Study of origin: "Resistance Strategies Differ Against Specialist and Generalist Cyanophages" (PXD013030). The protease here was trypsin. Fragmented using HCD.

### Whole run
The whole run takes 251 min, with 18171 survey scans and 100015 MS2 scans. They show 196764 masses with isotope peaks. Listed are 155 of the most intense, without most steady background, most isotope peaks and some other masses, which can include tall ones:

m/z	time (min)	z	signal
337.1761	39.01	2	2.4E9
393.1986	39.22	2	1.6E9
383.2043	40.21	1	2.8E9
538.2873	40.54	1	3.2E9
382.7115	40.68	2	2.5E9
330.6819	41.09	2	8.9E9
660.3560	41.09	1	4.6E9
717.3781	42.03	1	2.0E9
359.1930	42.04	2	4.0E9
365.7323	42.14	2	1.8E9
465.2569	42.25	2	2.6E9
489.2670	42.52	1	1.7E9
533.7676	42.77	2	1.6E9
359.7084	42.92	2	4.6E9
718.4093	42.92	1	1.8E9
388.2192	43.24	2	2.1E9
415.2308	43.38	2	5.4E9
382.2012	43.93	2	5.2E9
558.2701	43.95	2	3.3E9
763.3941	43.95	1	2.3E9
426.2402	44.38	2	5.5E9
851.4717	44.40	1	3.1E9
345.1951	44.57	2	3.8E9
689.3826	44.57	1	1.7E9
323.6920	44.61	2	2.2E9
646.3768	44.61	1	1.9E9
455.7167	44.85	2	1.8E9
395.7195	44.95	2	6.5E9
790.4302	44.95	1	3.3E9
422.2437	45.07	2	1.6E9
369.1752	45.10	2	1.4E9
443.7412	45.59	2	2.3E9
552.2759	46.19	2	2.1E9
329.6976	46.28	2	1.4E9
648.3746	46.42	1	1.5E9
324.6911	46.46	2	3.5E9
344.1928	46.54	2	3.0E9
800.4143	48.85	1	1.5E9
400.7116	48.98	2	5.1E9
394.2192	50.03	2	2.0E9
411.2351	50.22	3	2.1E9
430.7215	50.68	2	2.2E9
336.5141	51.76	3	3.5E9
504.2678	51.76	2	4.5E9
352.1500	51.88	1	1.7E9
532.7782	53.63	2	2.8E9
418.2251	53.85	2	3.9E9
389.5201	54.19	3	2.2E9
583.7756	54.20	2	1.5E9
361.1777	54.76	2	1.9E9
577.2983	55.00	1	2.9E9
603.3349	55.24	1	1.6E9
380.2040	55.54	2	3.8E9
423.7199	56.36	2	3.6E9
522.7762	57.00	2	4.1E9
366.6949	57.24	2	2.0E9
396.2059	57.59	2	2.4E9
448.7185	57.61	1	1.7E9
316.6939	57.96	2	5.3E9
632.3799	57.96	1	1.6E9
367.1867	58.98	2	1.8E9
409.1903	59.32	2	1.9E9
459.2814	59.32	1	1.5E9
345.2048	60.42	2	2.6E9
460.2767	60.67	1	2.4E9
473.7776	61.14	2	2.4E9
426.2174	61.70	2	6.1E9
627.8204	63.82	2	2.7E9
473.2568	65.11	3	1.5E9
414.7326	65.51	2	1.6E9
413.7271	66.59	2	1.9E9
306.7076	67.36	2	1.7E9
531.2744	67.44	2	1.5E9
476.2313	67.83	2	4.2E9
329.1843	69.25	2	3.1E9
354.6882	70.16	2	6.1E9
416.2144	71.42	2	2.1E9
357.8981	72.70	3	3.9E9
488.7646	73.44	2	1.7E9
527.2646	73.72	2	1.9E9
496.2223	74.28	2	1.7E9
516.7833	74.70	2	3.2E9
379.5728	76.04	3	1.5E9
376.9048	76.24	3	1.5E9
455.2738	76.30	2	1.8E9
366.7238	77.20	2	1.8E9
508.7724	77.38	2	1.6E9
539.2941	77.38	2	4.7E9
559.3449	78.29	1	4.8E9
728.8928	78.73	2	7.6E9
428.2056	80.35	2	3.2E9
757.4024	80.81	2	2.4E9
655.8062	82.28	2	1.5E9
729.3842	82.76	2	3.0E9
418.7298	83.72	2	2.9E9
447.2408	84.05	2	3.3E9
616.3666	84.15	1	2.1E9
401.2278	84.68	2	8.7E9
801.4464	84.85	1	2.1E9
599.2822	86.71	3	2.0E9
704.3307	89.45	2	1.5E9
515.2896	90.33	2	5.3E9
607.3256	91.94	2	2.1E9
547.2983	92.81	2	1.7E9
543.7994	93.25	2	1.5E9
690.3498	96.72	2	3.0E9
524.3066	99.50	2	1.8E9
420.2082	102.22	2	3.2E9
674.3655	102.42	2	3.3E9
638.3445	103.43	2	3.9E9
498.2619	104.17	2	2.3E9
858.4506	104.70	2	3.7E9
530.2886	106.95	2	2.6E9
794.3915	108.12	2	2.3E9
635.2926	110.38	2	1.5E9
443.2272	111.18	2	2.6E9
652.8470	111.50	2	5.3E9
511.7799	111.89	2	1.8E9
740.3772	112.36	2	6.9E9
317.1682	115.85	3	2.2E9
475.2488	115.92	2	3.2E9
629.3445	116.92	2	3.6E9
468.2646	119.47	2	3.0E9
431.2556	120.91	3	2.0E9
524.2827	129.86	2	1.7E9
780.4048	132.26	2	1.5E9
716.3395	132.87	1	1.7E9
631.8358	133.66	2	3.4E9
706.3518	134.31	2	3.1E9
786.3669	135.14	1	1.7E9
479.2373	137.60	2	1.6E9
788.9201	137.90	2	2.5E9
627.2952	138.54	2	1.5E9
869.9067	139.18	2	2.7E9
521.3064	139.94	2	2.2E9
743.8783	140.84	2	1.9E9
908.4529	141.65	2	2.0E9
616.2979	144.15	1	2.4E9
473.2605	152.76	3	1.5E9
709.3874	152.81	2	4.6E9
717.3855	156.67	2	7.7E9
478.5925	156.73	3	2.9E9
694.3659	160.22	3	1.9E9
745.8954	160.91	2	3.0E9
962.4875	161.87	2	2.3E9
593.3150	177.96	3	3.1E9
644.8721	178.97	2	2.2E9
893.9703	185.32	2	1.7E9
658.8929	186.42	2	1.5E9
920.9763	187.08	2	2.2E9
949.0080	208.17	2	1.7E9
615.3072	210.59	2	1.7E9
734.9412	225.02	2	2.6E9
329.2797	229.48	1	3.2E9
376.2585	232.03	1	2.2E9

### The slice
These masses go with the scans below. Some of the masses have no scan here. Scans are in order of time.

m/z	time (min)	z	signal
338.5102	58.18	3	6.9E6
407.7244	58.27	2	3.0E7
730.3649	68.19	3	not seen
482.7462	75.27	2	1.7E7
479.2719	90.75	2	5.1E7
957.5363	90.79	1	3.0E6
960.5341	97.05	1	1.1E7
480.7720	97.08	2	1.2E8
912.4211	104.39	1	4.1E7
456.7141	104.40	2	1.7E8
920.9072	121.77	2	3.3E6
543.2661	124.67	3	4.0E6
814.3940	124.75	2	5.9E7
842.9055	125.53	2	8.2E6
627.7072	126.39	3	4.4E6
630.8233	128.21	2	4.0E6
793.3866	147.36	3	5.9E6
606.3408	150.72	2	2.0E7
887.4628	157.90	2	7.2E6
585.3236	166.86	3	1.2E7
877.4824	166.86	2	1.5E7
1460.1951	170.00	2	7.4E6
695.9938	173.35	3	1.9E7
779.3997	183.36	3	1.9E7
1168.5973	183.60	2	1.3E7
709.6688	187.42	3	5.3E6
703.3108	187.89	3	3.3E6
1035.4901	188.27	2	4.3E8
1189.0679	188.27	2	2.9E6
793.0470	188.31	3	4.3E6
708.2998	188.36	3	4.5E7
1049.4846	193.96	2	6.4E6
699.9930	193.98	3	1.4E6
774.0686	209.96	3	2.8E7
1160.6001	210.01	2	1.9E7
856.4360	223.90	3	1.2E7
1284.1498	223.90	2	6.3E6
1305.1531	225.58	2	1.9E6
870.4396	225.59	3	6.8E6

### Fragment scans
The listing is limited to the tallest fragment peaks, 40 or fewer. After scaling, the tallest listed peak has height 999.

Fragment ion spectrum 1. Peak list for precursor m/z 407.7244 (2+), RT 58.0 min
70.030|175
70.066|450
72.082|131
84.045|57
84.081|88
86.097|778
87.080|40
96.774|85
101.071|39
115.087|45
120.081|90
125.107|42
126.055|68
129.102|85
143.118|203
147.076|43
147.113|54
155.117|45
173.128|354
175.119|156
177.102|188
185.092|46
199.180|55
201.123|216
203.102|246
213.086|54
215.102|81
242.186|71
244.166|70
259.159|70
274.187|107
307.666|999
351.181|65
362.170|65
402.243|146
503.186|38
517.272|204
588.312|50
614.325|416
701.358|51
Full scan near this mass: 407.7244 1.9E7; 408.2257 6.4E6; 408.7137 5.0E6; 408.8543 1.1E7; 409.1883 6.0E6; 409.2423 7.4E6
Candidate peptides:
1) LSPDQVR, probability 0.95
What each peak is:
y1 175.119
y2 274.187
y3 402.243
y4 517.272
y5 614.325
y5 2+ 307.666
y6 701.358
y6 2+ 351.181
b2 201.123
a2 173.128
SP internal 185.092
PD internal 213.086
P immonium 70.066
V immonium 72.082
Q-NH3 immonium 84.045
L/I immonium 86.097
Q immonium 101.071

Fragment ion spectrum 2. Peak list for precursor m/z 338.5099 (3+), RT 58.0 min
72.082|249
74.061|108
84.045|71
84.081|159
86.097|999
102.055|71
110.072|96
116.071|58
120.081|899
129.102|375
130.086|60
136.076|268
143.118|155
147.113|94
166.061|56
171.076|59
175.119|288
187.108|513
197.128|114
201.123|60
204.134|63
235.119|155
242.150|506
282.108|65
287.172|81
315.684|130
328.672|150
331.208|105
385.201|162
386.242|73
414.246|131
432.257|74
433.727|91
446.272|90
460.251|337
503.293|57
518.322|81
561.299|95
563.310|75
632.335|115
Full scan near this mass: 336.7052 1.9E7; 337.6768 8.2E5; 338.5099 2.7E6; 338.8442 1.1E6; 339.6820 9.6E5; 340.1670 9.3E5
Candidate peptides:
1) FPHEATGVR, probability 0.99
What each peak is:
y1 175.119
y3 331.208
y4 432.257
y5 503.293
y6 632.335
y7 2+ 385.201
y8 2+ 433.727
y4-H2O 414.246
V immonium 72.082
T immonium 74.061
E-H2O immonium 84.045
E immonium 102.055
H immonium 110.072
F immonium 120.081

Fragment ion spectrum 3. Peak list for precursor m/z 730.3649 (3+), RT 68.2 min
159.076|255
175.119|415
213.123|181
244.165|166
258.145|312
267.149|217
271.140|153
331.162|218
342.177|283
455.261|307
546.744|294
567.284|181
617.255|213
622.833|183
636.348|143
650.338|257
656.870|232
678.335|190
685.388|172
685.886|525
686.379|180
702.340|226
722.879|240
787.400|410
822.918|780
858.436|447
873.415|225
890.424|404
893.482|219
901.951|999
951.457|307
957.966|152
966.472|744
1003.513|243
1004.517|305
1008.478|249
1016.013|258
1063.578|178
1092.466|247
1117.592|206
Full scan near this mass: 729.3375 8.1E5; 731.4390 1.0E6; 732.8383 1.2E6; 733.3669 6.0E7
Candidate peptides:
1) SAVESAAEAETRPSTSAK[+57.0215]PSR, probability 0.30
What each peak is:
y1 175.119
y11 2+ 622.833
y13 2+ 722.879
y14 2+ 787.400
y15 2+ 822.918
y16 2+ 858.436
y17 2+ 901.951
y18 2+ 966.472
y19 2+ 1016.013
b2 159.076
b3 258.145
y3-NH3 342.177
y18-NH3 2+ 957.966

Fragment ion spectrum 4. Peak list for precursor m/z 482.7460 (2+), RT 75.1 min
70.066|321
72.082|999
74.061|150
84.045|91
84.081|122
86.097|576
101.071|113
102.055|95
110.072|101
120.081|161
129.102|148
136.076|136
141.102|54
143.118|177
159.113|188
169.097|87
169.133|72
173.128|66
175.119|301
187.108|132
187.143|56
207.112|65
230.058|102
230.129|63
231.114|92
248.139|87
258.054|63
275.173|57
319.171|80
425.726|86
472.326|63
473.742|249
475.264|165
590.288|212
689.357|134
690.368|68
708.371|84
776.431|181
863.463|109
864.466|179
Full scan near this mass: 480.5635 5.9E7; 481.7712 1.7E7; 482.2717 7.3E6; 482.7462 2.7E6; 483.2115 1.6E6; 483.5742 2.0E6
Candidate peptides:
1) QFVDGVSGR, probability 0.99
What each peak is:
y1 175.119
y3 319.171
y5 475.264
y6 590.288
y7 689.357
a1 101.071
a2 248.139
precursor-H2O 2+ 473.742
V immonium 72.082
Q-NH3 immonium 84.045
F immonium 120.081

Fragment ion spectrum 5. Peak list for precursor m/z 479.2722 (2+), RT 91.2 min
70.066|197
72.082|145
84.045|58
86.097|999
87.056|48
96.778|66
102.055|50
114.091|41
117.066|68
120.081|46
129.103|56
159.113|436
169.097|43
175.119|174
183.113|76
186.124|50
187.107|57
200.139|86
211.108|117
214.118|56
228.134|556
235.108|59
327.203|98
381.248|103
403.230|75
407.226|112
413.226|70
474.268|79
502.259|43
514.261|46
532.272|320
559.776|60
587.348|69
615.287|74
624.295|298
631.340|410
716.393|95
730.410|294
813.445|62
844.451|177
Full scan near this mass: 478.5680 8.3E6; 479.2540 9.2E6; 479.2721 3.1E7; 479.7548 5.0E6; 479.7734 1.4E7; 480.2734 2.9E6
Candidate peptides:
1) INVVEVER, probability 0.99
What each peak is:
y1 175.119
y3 403.230
y4 532.272
y5 631.340
y6 730.410
y7 844.451
b2 228.134
b3 327.203
y4-H2O 514.261
b2-NH3 211.108
a2 200.139
NV-CO internal 186.124
NV internal 214.118
V immonium 72.082
E-H2O immonium 84.045
L/I immonium 86.097
N immonium 87.056
E immonium 102.055

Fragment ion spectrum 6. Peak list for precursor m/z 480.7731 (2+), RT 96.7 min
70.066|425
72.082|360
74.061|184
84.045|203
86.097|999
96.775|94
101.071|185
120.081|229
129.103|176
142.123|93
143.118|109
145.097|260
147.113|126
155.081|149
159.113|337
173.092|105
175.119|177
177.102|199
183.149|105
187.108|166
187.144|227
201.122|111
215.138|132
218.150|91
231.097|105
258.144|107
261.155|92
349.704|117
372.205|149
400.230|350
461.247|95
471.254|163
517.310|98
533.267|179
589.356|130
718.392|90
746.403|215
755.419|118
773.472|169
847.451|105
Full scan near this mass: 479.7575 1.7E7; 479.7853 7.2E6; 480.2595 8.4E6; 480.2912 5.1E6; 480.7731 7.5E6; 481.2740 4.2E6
Candidate peptides:
1) LTGSDLLNK, probability 0.99
What each peak is:
y1 147.113
y2 261.155
y7 746.403
y8 847.451
b2 215.138
y1-H2O 129.103
a2 187.144
T immonium 74.061
L/I immonium 86.097

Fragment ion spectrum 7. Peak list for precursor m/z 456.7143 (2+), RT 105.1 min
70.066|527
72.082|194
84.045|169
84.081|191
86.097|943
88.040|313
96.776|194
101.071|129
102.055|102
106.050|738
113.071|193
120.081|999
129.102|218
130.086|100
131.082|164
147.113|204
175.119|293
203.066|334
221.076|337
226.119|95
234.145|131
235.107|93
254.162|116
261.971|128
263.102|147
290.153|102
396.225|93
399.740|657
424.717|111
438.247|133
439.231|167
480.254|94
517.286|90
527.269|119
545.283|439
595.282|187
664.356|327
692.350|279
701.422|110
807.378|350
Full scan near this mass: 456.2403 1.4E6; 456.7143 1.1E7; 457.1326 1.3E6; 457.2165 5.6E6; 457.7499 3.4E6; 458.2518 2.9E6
Candidate peptides:
1) RPGFSFDS, probability 0.90
What each peak is:
y1 106.050
y2 221.076
b2 254.162
b5 545.283
b6 692.350
b7 807.378
y1-H2O 88.040
y2-H2O 203.066
b5-H2O 527.269
a5 517.286
a6 664.356
FS internal 235.107
FD internal 263.102
P immonium 70.066
F immonium 120.081

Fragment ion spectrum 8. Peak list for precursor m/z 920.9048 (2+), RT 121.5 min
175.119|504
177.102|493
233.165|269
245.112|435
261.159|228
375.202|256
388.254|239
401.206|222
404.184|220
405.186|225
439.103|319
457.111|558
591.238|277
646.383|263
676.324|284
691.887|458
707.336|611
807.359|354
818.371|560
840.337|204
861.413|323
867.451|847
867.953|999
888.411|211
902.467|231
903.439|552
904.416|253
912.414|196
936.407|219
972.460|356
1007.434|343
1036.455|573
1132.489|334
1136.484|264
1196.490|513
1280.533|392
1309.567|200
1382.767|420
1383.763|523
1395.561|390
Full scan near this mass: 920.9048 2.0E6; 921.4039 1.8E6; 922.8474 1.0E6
Candidate peptides:
1) IFNADGSEAEMC[+57.0215]GNGIR, probability 0.99
What each peak is:
y1 175.119
y6 676.324
y7 807.359
y8 936.407
y9 1007.434
y10 1136.484
y12 1280.533
y13 1395.561
b2 261.159
b3 375.202
a2 233.165

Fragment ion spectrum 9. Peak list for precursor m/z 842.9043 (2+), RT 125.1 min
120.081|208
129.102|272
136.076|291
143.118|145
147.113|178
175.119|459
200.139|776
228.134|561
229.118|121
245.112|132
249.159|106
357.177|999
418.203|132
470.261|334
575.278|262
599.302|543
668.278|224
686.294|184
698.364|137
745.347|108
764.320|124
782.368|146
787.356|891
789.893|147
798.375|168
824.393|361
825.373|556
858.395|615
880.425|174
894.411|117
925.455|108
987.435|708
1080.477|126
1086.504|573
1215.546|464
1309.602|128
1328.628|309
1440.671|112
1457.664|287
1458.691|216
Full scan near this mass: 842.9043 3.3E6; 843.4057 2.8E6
Candidate peptides:
1) [+57.0215]-AVELEVEAPDAEEAR, probability 0.70
What each peak is:
y1 175.119
y5 575.278
y7 787.356
y8 858.395
y9 987.435
y10 1086.504
y11 1215.546
y12 1328.628
y13 1457.664
b2 228.134
b3 357.177
b4 470.261
b5 599.302
b6 698.364
a2 200.139
VE internal 229.118

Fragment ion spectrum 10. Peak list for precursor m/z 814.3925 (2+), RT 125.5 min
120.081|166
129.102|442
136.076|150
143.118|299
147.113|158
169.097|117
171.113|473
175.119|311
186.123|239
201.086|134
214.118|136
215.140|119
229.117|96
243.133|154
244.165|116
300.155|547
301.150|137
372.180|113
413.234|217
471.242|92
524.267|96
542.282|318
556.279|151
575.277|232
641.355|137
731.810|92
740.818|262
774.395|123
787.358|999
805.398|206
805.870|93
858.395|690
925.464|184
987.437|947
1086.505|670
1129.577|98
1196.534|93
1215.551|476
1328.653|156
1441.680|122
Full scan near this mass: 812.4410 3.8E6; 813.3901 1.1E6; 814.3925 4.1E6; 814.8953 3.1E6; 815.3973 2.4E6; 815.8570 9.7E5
Candidate peptides:
1) AVELEVEAPDAEEAR, probability 0.99
What each peak is:
y1 175.119
y5 575.277
y7 787.358
y8 858.395
y9 987.437
y10 1086.505
y11 1215.551
b2 171.113
b3 300.155
b5 542.282
b6 641.355
b5-H2O 524.267
a2 143.118
AP internal 169.097
EA internal 201.086
EL-CO internal 215.140
VE internal 229.117
EL internal 243.133
VELE internal 471.242

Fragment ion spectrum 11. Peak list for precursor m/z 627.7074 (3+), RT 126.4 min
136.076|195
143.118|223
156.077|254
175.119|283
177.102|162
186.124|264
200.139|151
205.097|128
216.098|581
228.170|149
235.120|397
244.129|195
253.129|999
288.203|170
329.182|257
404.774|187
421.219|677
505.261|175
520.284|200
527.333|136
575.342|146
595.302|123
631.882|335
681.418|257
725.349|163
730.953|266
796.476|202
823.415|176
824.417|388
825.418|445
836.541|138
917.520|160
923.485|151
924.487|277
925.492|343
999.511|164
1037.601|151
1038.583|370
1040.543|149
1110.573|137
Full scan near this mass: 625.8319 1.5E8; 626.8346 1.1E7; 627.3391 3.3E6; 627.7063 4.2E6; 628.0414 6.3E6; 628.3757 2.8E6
Candidate peptides:
1) RELKPLVQGQLVVPAPH, probability 0.99
What each peak is:
y1 156.077
y2 253.129
y4 421.219
y5 520.284
y9 917.520
b4 527.333
b7 836.541
b10 2+ 575.342
b11 2+ 631.882
b12 2+ 681.418
b13 2+ 730.953
y2-H2O 235.120

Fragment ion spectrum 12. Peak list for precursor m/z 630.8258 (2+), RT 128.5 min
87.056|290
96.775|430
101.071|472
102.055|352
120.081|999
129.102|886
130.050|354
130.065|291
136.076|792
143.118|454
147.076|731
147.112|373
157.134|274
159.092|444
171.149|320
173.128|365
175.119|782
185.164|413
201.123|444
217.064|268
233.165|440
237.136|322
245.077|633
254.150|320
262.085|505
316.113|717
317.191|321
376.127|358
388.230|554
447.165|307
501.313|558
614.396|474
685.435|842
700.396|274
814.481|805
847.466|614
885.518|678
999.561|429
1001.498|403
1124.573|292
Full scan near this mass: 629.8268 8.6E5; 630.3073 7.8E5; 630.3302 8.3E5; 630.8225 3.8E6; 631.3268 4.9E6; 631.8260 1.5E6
Candidate peptides:
1) M[+15.9949]NNAEALLAAAR, probability 0.90
What each peak is:
y1 175.119
y3 317.191
y4 388.230
y5 501.313
y6 614.396
y7 685.435
y8 814.481
y9 885.518
y10 999.561
b2 262.085
b3 376.127
b4 447.165
N immonium 87.056
E immonium 102.055

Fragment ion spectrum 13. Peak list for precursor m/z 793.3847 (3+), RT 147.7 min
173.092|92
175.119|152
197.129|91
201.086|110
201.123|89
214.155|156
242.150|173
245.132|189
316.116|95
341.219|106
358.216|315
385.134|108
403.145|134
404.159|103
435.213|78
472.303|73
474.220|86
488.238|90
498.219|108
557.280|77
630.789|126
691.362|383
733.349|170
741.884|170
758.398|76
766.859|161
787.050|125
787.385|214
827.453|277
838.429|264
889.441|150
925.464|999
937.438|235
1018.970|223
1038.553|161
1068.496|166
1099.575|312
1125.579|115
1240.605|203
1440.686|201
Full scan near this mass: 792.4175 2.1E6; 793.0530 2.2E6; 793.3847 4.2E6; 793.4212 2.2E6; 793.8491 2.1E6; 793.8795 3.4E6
Candidate peptides:
1) QLVYGSTGYGHDPLGVSDDLQR picked at isotope +1, probability 0.90
What each peak is:
y1 175.119
y6 733.349
y8 889.441
y10 1099.575
y18 2+ 937.438
y19 2+ 1018.970
y20 2+ 1068.496
b2 242.150
b3 341.219
b12-H2O 2+ 630.789
a2 214.155
precursor-H2O 3+ 787.050
precursor-NH3 3+ 787.385

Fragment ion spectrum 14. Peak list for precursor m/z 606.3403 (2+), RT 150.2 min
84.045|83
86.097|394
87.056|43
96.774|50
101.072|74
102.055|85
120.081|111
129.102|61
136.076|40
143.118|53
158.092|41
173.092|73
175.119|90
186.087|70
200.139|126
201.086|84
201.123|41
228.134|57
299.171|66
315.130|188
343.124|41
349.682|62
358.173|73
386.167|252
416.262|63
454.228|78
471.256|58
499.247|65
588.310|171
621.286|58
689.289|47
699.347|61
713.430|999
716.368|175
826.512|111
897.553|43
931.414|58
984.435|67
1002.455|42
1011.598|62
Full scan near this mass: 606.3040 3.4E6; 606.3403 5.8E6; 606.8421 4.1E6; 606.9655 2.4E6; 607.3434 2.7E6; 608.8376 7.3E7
Candidate peptides:
1) AENALPAILSGR, probability 0.90
What each peak is:
y1 175.119
y7 713.430
y8 826.512
y9 897.553
y10 1011.598
b2 201.086
b3 315.130
b4 386.167
b5 499.247
y1-NH3 158.092
a2 173.092
a4 358.173
a5 471.256
NA internal 186.087
LS internal 201.123
NAL internal 299.171
E-H2O immonium 84.045
L/I immonium 86.097
N immonium 87.056
E immonium 102.055

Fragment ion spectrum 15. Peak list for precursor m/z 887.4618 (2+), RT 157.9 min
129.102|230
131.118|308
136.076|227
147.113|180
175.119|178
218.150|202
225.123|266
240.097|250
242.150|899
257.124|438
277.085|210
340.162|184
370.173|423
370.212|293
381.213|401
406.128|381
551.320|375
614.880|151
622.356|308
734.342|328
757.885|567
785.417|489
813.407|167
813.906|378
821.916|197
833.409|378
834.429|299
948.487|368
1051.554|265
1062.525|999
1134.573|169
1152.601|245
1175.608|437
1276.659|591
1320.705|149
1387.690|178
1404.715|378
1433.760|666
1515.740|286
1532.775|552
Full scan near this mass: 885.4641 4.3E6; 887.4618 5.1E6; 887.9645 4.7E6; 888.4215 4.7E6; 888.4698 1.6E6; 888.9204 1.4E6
Candidate peptides:
1) IQQQTINYYAGLYAK, probability 0.99
What each peak is:
y1 147.113
y2 218.150
y3 381.213
y5 551.320
y6 622.356
y7 785.417
y8 948.487
y9 1062.525
y10 1175.608
y11 1276.659
y12 1404.715
y13 1532.775
b2 242.150
b3 370.212
y1-H2O 129.102
y12-NH3 1387.690
y13-NH3 1515.740
y13-H2O 2+ 757.885
y14-H2O 2+ 821.916
b2-NH3 225.123
QQ internal 257.124
Y immonium 136.076

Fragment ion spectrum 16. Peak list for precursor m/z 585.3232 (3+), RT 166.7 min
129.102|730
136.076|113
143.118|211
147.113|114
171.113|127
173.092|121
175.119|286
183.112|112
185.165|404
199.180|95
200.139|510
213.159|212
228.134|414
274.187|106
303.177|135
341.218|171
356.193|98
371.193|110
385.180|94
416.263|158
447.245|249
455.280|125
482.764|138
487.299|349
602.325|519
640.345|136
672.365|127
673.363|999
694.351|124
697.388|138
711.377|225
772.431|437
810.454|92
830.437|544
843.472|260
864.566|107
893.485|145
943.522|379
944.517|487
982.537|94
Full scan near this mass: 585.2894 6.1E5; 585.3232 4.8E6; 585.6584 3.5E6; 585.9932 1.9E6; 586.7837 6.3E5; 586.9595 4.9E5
Candidate peptides:
1) VIGQNQAVTAVADAIQR, probability 0.99
What each peak is:
y1 175.119
y2 303.177
y3 416.263
y4 487.299
y5 602.325
y6 673.363
y7 772.431
y8 843.472
y9 944.517
b2 213.159
b6 640.345
b7 711.377
b8 810.454
b10 982.537
b7-NH3 694.351
b9-H2O 893.485
a2 185.165
IG-CO internal 143.118
IG internal 171.113
TA internal 173.092
ADAI internal 371.193

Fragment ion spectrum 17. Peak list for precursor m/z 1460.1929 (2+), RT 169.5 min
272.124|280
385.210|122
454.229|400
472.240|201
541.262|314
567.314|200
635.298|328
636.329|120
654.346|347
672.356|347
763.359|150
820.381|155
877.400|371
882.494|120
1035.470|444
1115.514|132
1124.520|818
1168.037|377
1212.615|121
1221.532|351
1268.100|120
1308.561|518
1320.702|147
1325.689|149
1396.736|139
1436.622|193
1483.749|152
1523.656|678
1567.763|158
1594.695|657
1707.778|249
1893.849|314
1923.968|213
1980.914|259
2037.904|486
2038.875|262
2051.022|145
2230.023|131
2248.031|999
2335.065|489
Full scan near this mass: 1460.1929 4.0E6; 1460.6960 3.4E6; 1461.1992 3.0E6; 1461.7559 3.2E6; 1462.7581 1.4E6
Candidate peptides:
1) DGVLSLSPLGSGEIASQSGEGTGGGAGGGTSEK, probability 0.99
What each peak is:
y7 635.298
y9 763.359
y10 820.381
y11 877.400
y13 1035.470
y15 1221.532
y16 1308.561
y17 1436.622
y18 1523.656
y19 1594.695
y20 1707.778
y22 1893.849
y24 2037.904
y26 2248.031
y26 2+ 1124.520
y27 2335.065
y27 2+ 1168.037
y29 2+ 1268.100
b3 272.124
b4 385.210
b5 472.240
b7 672.356
b9 882.494
b13 1212.615
b14 1325.689
b15 1396.736
y26-H2O 2230.023
y26-H2O 2+ 1115.514
b5-H2O 454.229
b6-H2O 567.314
b7-H2O 654.346
PLGSGE internal 541.262

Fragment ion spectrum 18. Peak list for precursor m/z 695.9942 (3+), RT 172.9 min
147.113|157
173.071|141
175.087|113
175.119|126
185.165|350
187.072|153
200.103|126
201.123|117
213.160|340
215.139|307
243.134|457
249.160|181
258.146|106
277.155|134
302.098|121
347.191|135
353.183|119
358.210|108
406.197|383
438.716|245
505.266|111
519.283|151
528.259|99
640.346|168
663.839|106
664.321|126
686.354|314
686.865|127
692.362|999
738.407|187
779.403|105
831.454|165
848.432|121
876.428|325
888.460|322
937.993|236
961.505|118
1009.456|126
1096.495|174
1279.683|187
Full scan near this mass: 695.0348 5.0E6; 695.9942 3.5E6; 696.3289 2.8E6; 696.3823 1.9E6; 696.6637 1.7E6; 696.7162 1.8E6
Candidate peptides:
1) IEYIVEDGASDW[+15.9949]PTFAEK, probability 0.40
What each peak is:
y1 147.113
y3 347.191
y6 692.362
y8 1009.456
y9 1096.495
b2 243.134
b3 406.197
b4 519.283
y2-H2O 258.146
y7-H2O 876.428
y7-H2O 2+ 438.716
a2 215.139
IV-CO internal 185.165
IV internal 213.160
YI-CO internal 249.160
YI internal 277.155
EDG internal 302.098
EYIV internal 505.266

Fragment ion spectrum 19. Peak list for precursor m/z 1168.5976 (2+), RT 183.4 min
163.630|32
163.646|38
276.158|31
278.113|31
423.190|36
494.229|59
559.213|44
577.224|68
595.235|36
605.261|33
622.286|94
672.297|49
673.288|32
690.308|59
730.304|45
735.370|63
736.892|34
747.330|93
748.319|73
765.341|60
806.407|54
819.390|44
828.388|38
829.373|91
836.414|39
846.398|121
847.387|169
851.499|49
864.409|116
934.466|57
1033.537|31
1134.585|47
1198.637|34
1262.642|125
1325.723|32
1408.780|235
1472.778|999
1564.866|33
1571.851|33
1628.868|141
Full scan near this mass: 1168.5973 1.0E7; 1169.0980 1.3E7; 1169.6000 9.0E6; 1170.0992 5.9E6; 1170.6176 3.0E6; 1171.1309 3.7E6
Candidate peptides:
1) ETYNSLGVPIGATVQAIQAM[+15.9949]KE, probability 0.99
What each peak is:
y2 276.158
y3 423.190
y4 494.229
y5 622.286
y6 735.370
y7 806.407
y8 934.466
y9 1033.537
y10 1134.585
y12 1262.642
y14 1472.778
y14 2+ 736.892
y15 1571.851
y16 1628.868
b5 595.235
b7 765.341
b8 864.409
y5-NH3 605.261
y12-CH4SO 1198.637
y14-CH4SO 1408.780
y16-CH4SO 1564.866
b5-H2O 577.224
b6-H2O 690.308
b7-H2O 747.330
b7-NH3 748.319
b8-H2O 846.398
b8-NH3 847.387
a8 836.414
YN internal 278.113

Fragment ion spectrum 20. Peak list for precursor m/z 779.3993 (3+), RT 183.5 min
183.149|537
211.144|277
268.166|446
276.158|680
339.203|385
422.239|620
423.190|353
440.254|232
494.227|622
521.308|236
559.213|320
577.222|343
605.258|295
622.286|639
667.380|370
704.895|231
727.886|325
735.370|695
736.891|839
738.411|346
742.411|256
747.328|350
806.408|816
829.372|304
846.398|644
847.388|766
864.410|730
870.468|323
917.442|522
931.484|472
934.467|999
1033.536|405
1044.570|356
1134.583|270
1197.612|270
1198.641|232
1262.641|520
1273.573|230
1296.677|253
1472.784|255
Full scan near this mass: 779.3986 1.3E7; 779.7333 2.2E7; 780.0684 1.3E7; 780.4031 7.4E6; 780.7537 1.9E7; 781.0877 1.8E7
The same neutral mass as scan 19, in a different charge state and at about the same time. Recurring here: that scan's y6, y7, y8, y9, y10, y12, y14 and y14 2+.
Candidate peptides:
1) ETYNSLGVPIGATVQAIQAM[+15.9949]KE, probability 0.99
What each peak is:
y2 276.158
y3 423.190
y4 494.227
y5 622.286
y6 735.370
y7 806.408
y8 934.467
y9 1033.536
y10 1134.583
y12 1262.641
y14 1472.784
y14 2+ 736.891
b8 864.410
y5-NH3 605.258
y7-CH4SO 742.411
y8-CH4SO 870.468
y8-NH3 917.442
y12-CH4SO 1198.641
y14-CH4SO 2+ 704.895
y14-H2O 2+ 727.886
b5-H2O 577.222
b7-H2O 747.328
b8-H2O 846.398
b8-NH3 847.388
PI-CO internal 183.149
PI internal 211.144
PIG internal 268.166
PIGA internal 339.203

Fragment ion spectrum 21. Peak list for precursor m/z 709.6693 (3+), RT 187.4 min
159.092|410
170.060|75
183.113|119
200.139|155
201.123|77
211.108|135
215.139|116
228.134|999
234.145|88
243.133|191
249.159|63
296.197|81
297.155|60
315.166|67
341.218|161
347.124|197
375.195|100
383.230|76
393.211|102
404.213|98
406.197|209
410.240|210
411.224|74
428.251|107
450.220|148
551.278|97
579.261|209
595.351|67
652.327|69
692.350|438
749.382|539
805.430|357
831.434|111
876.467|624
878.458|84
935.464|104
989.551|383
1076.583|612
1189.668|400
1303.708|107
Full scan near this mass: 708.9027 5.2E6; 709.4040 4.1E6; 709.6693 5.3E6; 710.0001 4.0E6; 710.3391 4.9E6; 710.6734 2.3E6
Candidate peptides:
1) IEYIVEDGASDWPTFAE[+57.0215]K, probability 0.35
What each peak is:
y3 404.213
y4 551.278
y5 652.327
y6 749.382
y6 2+ 375.195
y7 935.464
b2 243.133
b3 406.197
y2-H2O 315.166
a2 215.139
W immonium 159.092

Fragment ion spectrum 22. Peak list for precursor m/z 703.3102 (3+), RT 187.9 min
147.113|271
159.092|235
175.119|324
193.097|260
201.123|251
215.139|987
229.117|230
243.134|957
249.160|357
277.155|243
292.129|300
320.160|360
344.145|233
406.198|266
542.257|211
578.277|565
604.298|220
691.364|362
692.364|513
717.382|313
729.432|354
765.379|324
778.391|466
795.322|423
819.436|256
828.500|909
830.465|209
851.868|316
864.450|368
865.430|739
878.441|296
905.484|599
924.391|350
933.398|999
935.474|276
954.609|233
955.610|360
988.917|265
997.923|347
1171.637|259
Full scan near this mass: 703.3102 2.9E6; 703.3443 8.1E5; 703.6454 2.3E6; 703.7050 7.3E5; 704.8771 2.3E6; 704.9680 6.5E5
Candidate peptides:
1) IEYIVEDGASDWPTFAEK plus a calcium ion in place of two protons (+37.947 Da), site not determined, probability 0.40
What each peak is:
y1 147.113
y6 692.364
y7 878.441
y14 2+ 795.322
y15 2+ 851.868
y16 2+ 933.398
y17 2+ 997.923
b2 243.134
b3 406.198
y5-NH3 578.277
y16-H2O 2+ 924.391
y17-H2O 2+ 988.917
a2 215.139
VE-CO internal 201.123
VE internal 229.117
YI-CO internal 249.160
YI internal 277.155
TFA internal 320.160
VED internal 344.145
W immonium 159.092

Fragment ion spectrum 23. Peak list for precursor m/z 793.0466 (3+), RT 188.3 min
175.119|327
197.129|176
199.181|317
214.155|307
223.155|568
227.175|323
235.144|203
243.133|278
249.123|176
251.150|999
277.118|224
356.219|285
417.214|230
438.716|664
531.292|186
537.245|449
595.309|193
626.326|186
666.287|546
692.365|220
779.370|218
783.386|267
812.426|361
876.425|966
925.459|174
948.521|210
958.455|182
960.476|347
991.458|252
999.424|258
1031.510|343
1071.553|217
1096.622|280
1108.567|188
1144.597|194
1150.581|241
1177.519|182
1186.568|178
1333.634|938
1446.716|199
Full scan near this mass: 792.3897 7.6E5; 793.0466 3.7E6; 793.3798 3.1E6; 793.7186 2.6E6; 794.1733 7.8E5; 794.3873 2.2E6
Candidate peptides:
1) LLEFPAGTLEEGEDPLESM[+15.9949]QR, probability 0.99
What each peak is:
y1 175.119
y4 537.245
y5 666.287
y6 779.370
y7 876.425
y7 2+ 438.716
y8 991.458
y10 1177.519
b2 227.175
b3 356.219
y7-CH4SO 812.426
a2 199.181

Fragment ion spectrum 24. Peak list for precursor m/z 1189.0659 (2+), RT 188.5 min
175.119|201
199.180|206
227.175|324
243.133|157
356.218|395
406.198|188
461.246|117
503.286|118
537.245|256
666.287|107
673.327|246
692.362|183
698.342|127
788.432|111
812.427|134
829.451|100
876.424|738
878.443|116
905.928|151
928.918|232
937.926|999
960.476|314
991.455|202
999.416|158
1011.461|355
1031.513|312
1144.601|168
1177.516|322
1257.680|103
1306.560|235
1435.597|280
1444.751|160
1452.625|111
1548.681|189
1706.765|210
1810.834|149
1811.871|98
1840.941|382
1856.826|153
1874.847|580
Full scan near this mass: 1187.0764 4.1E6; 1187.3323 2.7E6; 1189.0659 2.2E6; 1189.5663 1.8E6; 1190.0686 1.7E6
The same neutral mass as scan 23, in a different charge state and at about the same time. The peaks in common include scan 23's b2, b3, y1, y4, y5, y7, y8 and y10.
Candidate peptides:
1) LLEFPAGTLEEGEDPLESM[+15.9949]QR, probability 0.99
What each peak is:
y1 175.119
y4 537.245
y5 666.287
y7 876.424
y8 991.455
y10 1177.516
y11 1306.560
y12 1435.597
y13 1548.681
y15 1706.765
y17 1874.847
y17 2+ 937.926
y18 2+ 1011.461
b2 227.175
b3 356.218
b4 503.286
b8 829.451
y7-CH4SO 812.427
y17-CH4SO 1810.834
y17-H2O 1856.826
y17-CH4SO 2+ 905.928
y17-H2O 2+ 928.918
a2 199.180
LE internal 243.133

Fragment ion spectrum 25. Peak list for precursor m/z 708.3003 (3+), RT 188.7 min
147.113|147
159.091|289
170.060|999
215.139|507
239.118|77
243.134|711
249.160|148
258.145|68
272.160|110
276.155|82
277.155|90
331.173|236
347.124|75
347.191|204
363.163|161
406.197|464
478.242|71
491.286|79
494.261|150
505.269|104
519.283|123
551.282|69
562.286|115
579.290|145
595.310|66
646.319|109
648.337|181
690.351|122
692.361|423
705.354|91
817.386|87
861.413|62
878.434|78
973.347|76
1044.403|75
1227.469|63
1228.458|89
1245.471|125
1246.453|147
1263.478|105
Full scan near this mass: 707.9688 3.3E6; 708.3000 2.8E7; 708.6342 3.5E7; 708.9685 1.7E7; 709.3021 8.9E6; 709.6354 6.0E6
Candidate peptides:
1) IEYIVEDGASDWPTFAEK plus an iron(III) ion in place of three protons (+52.911 Da), site not determined, probability 0.90
What each peak is:
y1 147.113
y2 276.155
y3 347.191
y4 494.261
y5 595.310
y6 692.361
y7 878.434
b2 243.134
b3 406.197
b4 519.283
y2-H2O 258.145
y4-NH3 2+ 239.118
y7-NH3 861.413
a2 215.139
a4 491.286
YI-CO internal 249.160
YI internal 277.155
EYIV internal 505.269
W immonium 159.091

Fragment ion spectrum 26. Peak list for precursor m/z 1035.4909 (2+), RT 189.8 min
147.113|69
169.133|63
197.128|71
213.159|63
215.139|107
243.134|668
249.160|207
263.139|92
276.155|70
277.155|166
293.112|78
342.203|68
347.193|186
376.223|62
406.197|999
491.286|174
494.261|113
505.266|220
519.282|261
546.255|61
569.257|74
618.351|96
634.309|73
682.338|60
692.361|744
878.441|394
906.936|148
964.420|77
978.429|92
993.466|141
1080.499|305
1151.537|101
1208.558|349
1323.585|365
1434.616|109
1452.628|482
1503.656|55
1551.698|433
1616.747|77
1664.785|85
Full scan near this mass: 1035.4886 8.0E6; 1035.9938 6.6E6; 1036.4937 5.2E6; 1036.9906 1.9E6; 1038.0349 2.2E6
Compared with scan 25, this peptide measures about 52.91 Da lighter. Shared peaks include scan 25's b3, b4, y1, y2, y3, y4, y6 and y7.
Candidate peptides:
1) IEYIVEDGASDWPTFAEK, probability 0.99
What each peak is:
y1 147.113
y2 276.155
y3 347.193
y4 494.261
y6 692.361
y7 878.441
y8 993.466
y9 1080.499
y10 1151.537
y11 1208.558
y12 1323.585
y13 1452.628
y14 1551.698
y15 1664.785
b2 243.134
b3 406.197
b4 519.282
b5 618.351
y13-H2O 1434.616
a2 215.139
a4 491.286
IV internal 213.159
YI-CO internal 249.160
YI internal 277.155
EY internal 293.112
IVE internal 342.203
YIV internal 376.223
EYIV internal 505.266
PTFAE internal 546.255

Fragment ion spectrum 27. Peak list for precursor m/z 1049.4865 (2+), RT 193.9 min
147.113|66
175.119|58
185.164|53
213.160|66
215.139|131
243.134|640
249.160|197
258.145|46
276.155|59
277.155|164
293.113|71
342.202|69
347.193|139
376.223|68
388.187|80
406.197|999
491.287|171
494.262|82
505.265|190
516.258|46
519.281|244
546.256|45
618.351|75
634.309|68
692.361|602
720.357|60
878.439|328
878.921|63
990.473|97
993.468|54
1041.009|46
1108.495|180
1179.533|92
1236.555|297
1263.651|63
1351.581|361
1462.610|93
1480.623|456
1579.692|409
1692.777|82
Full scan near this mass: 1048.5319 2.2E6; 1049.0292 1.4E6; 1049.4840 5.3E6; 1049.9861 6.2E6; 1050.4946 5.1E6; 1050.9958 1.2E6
Relative to scan 26, the neutral mass is about 27.99 Da heavier. Recurring here: that scan's b5, y1, y2, y3, y4, y6, y7 and y8. Shifted by that mass: that scan's y9 to 1108.495, y10 to 1179.533, y11 to 1236.555, y12 to 1351.581, y13 to 1480.623.
Candidate peptides:
1) IEYIVEDGAS[+27.9949]DWPTFAEK, probability 0.90
What each peak is:
y1 147.113
y2 276.155
y3 347.193
y4 494.262
y6 692.361
y7 878.439
y8 993.468
y9 1108.495
y10 1179.533
y11 1236.555
y12 1351.581
y13 1480.623
y14 1579.692
y15 1692.777
b2 243.134
b3 406.197
b4 519.281
b5 618.351
b9 990.473
y2-H2O 258.145
y13-H2O 1462.610
b3-H2O 388.187
a2 215.139
a4 491.287
IV-CO internal 185.164
IV internal 213.160
YI-CO internal 249.160
YI internal 277.155
EY internal 293.113
IVE internal 342.202
YIV internal 376.223
EYIV internal 505.265
PTFAE internal 546.256

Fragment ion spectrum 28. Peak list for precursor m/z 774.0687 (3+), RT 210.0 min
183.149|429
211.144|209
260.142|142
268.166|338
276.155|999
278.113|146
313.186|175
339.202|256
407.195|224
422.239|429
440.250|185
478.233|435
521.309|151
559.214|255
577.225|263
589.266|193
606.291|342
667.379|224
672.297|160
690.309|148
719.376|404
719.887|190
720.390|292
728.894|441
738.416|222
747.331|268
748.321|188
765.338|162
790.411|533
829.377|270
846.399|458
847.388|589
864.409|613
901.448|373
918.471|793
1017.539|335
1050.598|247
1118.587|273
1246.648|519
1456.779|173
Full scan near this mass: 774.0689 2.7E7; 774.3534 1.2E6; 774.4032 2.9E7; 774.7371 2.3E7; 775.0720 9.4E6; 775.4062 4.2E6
Against scan 20, the neutral mass is about 15.99 Da lighter. Shared peaks include scan 20's b8 and y2. Shifted by that mass: that scan's y3 to 407.195, y4 to 478.233, y5 to 606.291, y6 to 719.376, y7 to 790.411.
Candidate peptides:
1) ETYNSLGVPIGATVQAIQAMKE, probability 0.99
What each peak is:
y2 276.155
y3 407.195
y4 478.233
y5 606.291
y6 719.376
y7 790.411
y8 918.471
y9 1017.539
y10 1118.587
y12 1246.648
y14 1456.779
y14 2+ 728.894
b7 765.338
b8 864.409
y5-NH3 589.266
y8-NH3 901.448
y14-H2O 2+ 719.887
b5-H2O 577.225
b6-H2O 690.309
b7-H2O 747.331
b7-NH3 748.321
b8-H2O 846.399
b8-NH3 847.388
PI-CO internal 183.149
PI internal 211.144
MK internal 260.142
PIG internal 268.166
YN internal 278.113
QAI internal 313.186
PIGA internal 339.202
PIGAT internal 440.250
y14-H2O 2+ iso1 720.390

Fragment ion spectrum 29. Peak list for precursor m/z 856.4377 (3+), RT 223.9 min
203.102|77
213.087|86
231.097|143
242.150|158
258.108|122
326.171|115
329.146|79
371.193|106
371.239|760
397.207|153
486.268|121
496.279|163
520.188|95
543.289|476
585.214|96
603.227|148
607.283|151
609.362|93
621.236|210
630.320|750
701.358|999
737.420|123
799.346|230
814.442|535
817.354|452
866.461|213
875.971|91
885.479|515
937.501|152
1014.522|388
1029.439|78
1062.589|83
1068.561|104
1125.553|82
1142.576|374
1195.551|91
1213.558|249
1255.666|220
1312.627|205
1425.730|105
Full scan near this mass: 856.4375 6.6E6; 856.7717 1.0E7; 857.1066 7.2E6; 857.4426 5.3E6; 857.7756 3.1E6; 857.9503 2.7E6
Candidate peptides:
1) TESSDTPVPDLAVLQEAIASGDPVR, probability 0.90
What each peak is:
y3 371.239
y4 486.268
y5 543.289
y6 630.320
y7 701.358
y8 814.442
y9 885.479
y10 1014.522
y11 1142.576
y12 1255.666
y17 2+ 875.971
b2 231.097
b5 520.188
b6 621.236
b8 817.354
b10 1029.439
b12 1213.558
b13 1312.627
y11-NH3 1125.553
b2-H2O 213.087
b6-H2O 603.227
b8-H2O 799.346
b12-H2O 1195.551
a2 203.102
LQ internal 242.150
QE internal 258.108
PDL internal 326.171
QEA internal 329.146
LQE internal 371.193
PDLA internal 397.207
PDLAV internal 496.279
PDLAVL internal 609.362

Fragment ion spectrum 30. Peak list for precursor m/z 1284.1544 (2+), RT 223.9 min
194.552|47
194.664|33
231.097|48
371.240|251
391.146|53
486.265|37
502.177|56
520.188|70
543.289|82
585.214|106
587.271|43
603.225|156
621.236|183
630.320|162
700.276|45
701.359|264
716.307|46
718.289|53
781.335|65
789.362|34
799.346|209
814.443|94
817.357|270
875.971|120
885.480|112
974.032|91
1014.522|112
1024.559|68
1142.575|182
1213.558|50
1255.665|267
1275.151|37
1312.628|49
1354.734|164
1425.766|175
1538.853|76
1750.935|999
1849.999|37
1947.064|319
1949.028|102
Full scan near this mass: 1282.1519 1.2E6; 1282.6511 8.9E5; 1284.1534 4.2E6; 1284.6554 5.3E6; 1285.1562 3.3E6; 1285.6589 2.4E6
The same neutral mass as scan 29, in a different charge state and at about the same time. The peaks in common include that scan's y6, y7, y8, y9, y10, y11, y12 and y17 2+.
Candidate peptides:
1) TESSDTPVPDLAVLQEAIASGDPVR, probability 0.90
What each peak is:
y3 371.240
y4 486.265
y5 543.289
y6 630.320
y7 701.359
y8 814.443
y9 885.480
y10 1014.522
y11 1142.575
y12 1255.665
y13 1354.734
y14 1425.766
y15 1538.853
y17 1750.935
y17 2+ 875.971
y18 1849.999
y19 1947.064
y19 2+ 974.032
y20 2+ 1024.559
b2 231.097
b5 520.188
b6 621.236
b7 718.289
b8 817.357
b12 1213.558
b13 1312.628
b5-H2O 502.177
b6-H2O 603.225
b7-H2O 700.276
b8-H2O 799.346
a8 789.362
precursor-H2O 2+ 1275.151
SSDT internal 391.146

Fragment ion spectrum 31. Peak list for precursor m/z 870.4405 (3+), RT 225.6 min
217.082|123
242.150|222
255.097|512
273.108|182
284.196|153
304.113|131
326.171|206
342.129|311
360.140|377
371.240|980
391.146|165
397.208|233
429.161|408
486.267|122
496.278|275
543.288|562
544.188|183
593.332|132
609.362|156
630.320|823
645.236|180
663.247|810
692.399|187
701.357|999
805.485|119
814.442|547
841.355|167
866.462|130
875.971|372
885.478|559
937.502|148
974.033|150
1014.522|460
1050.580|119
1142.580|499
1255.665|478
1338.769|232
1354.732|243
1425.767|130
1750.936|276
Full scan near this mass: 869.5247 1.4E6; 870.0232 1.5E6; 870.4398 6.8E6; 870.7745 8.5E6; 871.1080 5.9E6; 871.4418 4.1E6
Relative to scan 30, the neutral mass is about 42.01 Da heavier. The peaks in common include scan 30's y10, y11, y12, y13, y14, y17, y17 2+ and y19 2+. Shifted by that mass: scan 30's b2 to 273.108, b6 to 663.247.
Candidate peptides:
1) [+42.0106]-TESSDTPVPDLAVLQEAIASGDPVR, probability 0.99
What each peak is:
y3 371.240
y4 486.267
y5 543.288
y6 630.320
y7 701.357
y8 814.442
y9 885.478
y10 1014.522
y11 1142.580
y12 1255.665
y13 1354.732
y14 1425.767
y17 1750.936
y17 2+ 875.971
y19 2+ 974.033
b2 273.108
b3 360.140
b6 663.247
b2-H2O 255.097
b3-H2O 342.129
b4-H2O 429.161
b5-H2O 544.188
b6-H2O 645.236
b8-H2O 841.355
ES internal 217.082
LQ internal 242.150
LAV internal 284.196
ESS internal 304.113
PDL internal 326.171
SSDT internal 391.146
PDLA internal 397.208
PDLAV internal 496.278
PVPDLA internal 593.332
PDLAVL internal 609.362

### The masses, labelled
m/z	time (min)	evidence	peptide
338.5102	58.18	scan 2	FPHEATGVR
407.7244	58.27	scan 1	LSPDQVR
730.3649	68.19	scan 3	SAVESAAEAETRPSTSAK[+57.0215]PSR (only a guess)
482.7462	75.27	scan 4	QFVDGVSGR
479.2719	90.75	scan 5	INVVEVER
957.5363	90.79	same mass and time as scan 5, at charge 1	INVVEVER
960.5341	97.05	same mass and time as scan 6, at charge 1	LTGSDLLNK
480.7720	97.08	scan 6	LTGSDLLNK
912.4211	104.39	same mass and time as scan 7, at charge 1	RPGFSFDS
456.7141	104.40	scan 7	RPGFSFDS
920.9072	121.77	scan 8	IFNADGSEAEMC[+57.0215]GNGIR
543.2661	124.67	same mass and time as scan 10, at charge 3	AVELEVEAPDAEEAR
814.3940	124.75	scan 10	AVELEVEAPDAEEAR
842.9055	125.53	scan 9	[+57.0215]-AVELEVEAPDAEEAR (uncertain)
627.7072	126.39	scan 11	RELKPLVQGQLVVPAPH
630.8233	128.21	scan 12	M[+15.9949]NNAEALLAAAR
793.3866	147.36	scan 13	QLVYGSTGYGHDPLGVSDDLQR picked at isotope +1
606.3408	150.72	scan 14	AENALPAILSGR
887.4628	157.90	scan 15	IQQQTINYYAGLYAK
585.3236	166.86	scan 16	VIGQNQAVTAVADAIQR
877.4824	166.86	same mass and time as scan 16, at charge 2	VIGQNQAVTAVADAIQR
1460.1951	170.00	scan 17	DGVLSLSPLGSGEIASQSGEGTGGGAGGGTSEK
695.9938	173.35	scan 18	IEYIVEDGASDW[+15.9949]PTFAEK (only a guess)
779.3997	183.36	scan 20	ETYNSLGVPIGATVQAIQAM[+15.9949]KE
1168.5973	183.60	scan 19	ETYNSLGVPIGATVQAIQAM[+15.9949]KE
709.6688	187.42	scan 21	IEYIVEDGASDWPTFAE[+57.0215]K (only a guess)
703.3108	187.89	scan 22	IEYIVEDGASDWPTFAEK plus a calcium ion in place of two protons (+37.947 Da), site not determined (only a guess)
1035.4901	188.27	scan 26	IEYIVEDGASDWPTFAEK
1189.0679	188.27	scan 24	LLEFPAGTLEEGEDPLESM[+15.9949]QR
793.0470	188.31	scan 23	LLEFPAGTLEEGEDPLESM[+15.9949]QR
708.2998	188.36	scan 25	IEYIVEDGASDWPTFAEK, carrying an iron(III) ion in place of three protons (+52.911 Da) at an undetermined site
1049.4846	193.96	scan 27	IEYIVEDGAS[+27.9949]DWPTFAEK
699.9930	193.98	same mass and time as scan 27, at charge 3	IEYIVEDGAS[+27.9949]DWPTFAEK
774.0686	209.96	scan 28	ETYNSLGVPIGATVQAIQAMKE
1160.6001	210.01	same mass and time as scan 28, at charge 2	ETYNSLGVPIGATVQAIQAMKE
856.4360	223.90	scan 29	TESSDTPVPDLAVLQEAIASGDPVR
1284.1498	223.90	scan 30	TESSDTPVPDLAVLQEAIASGDPVR
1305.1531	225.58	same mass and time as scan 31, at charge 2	[+42.0106]-TESSDTPVPDLAVLQEAIASGDPVR
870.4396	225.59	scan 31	[+42.0106]-TESSDTPVPDLAVLQEAIASGDPVR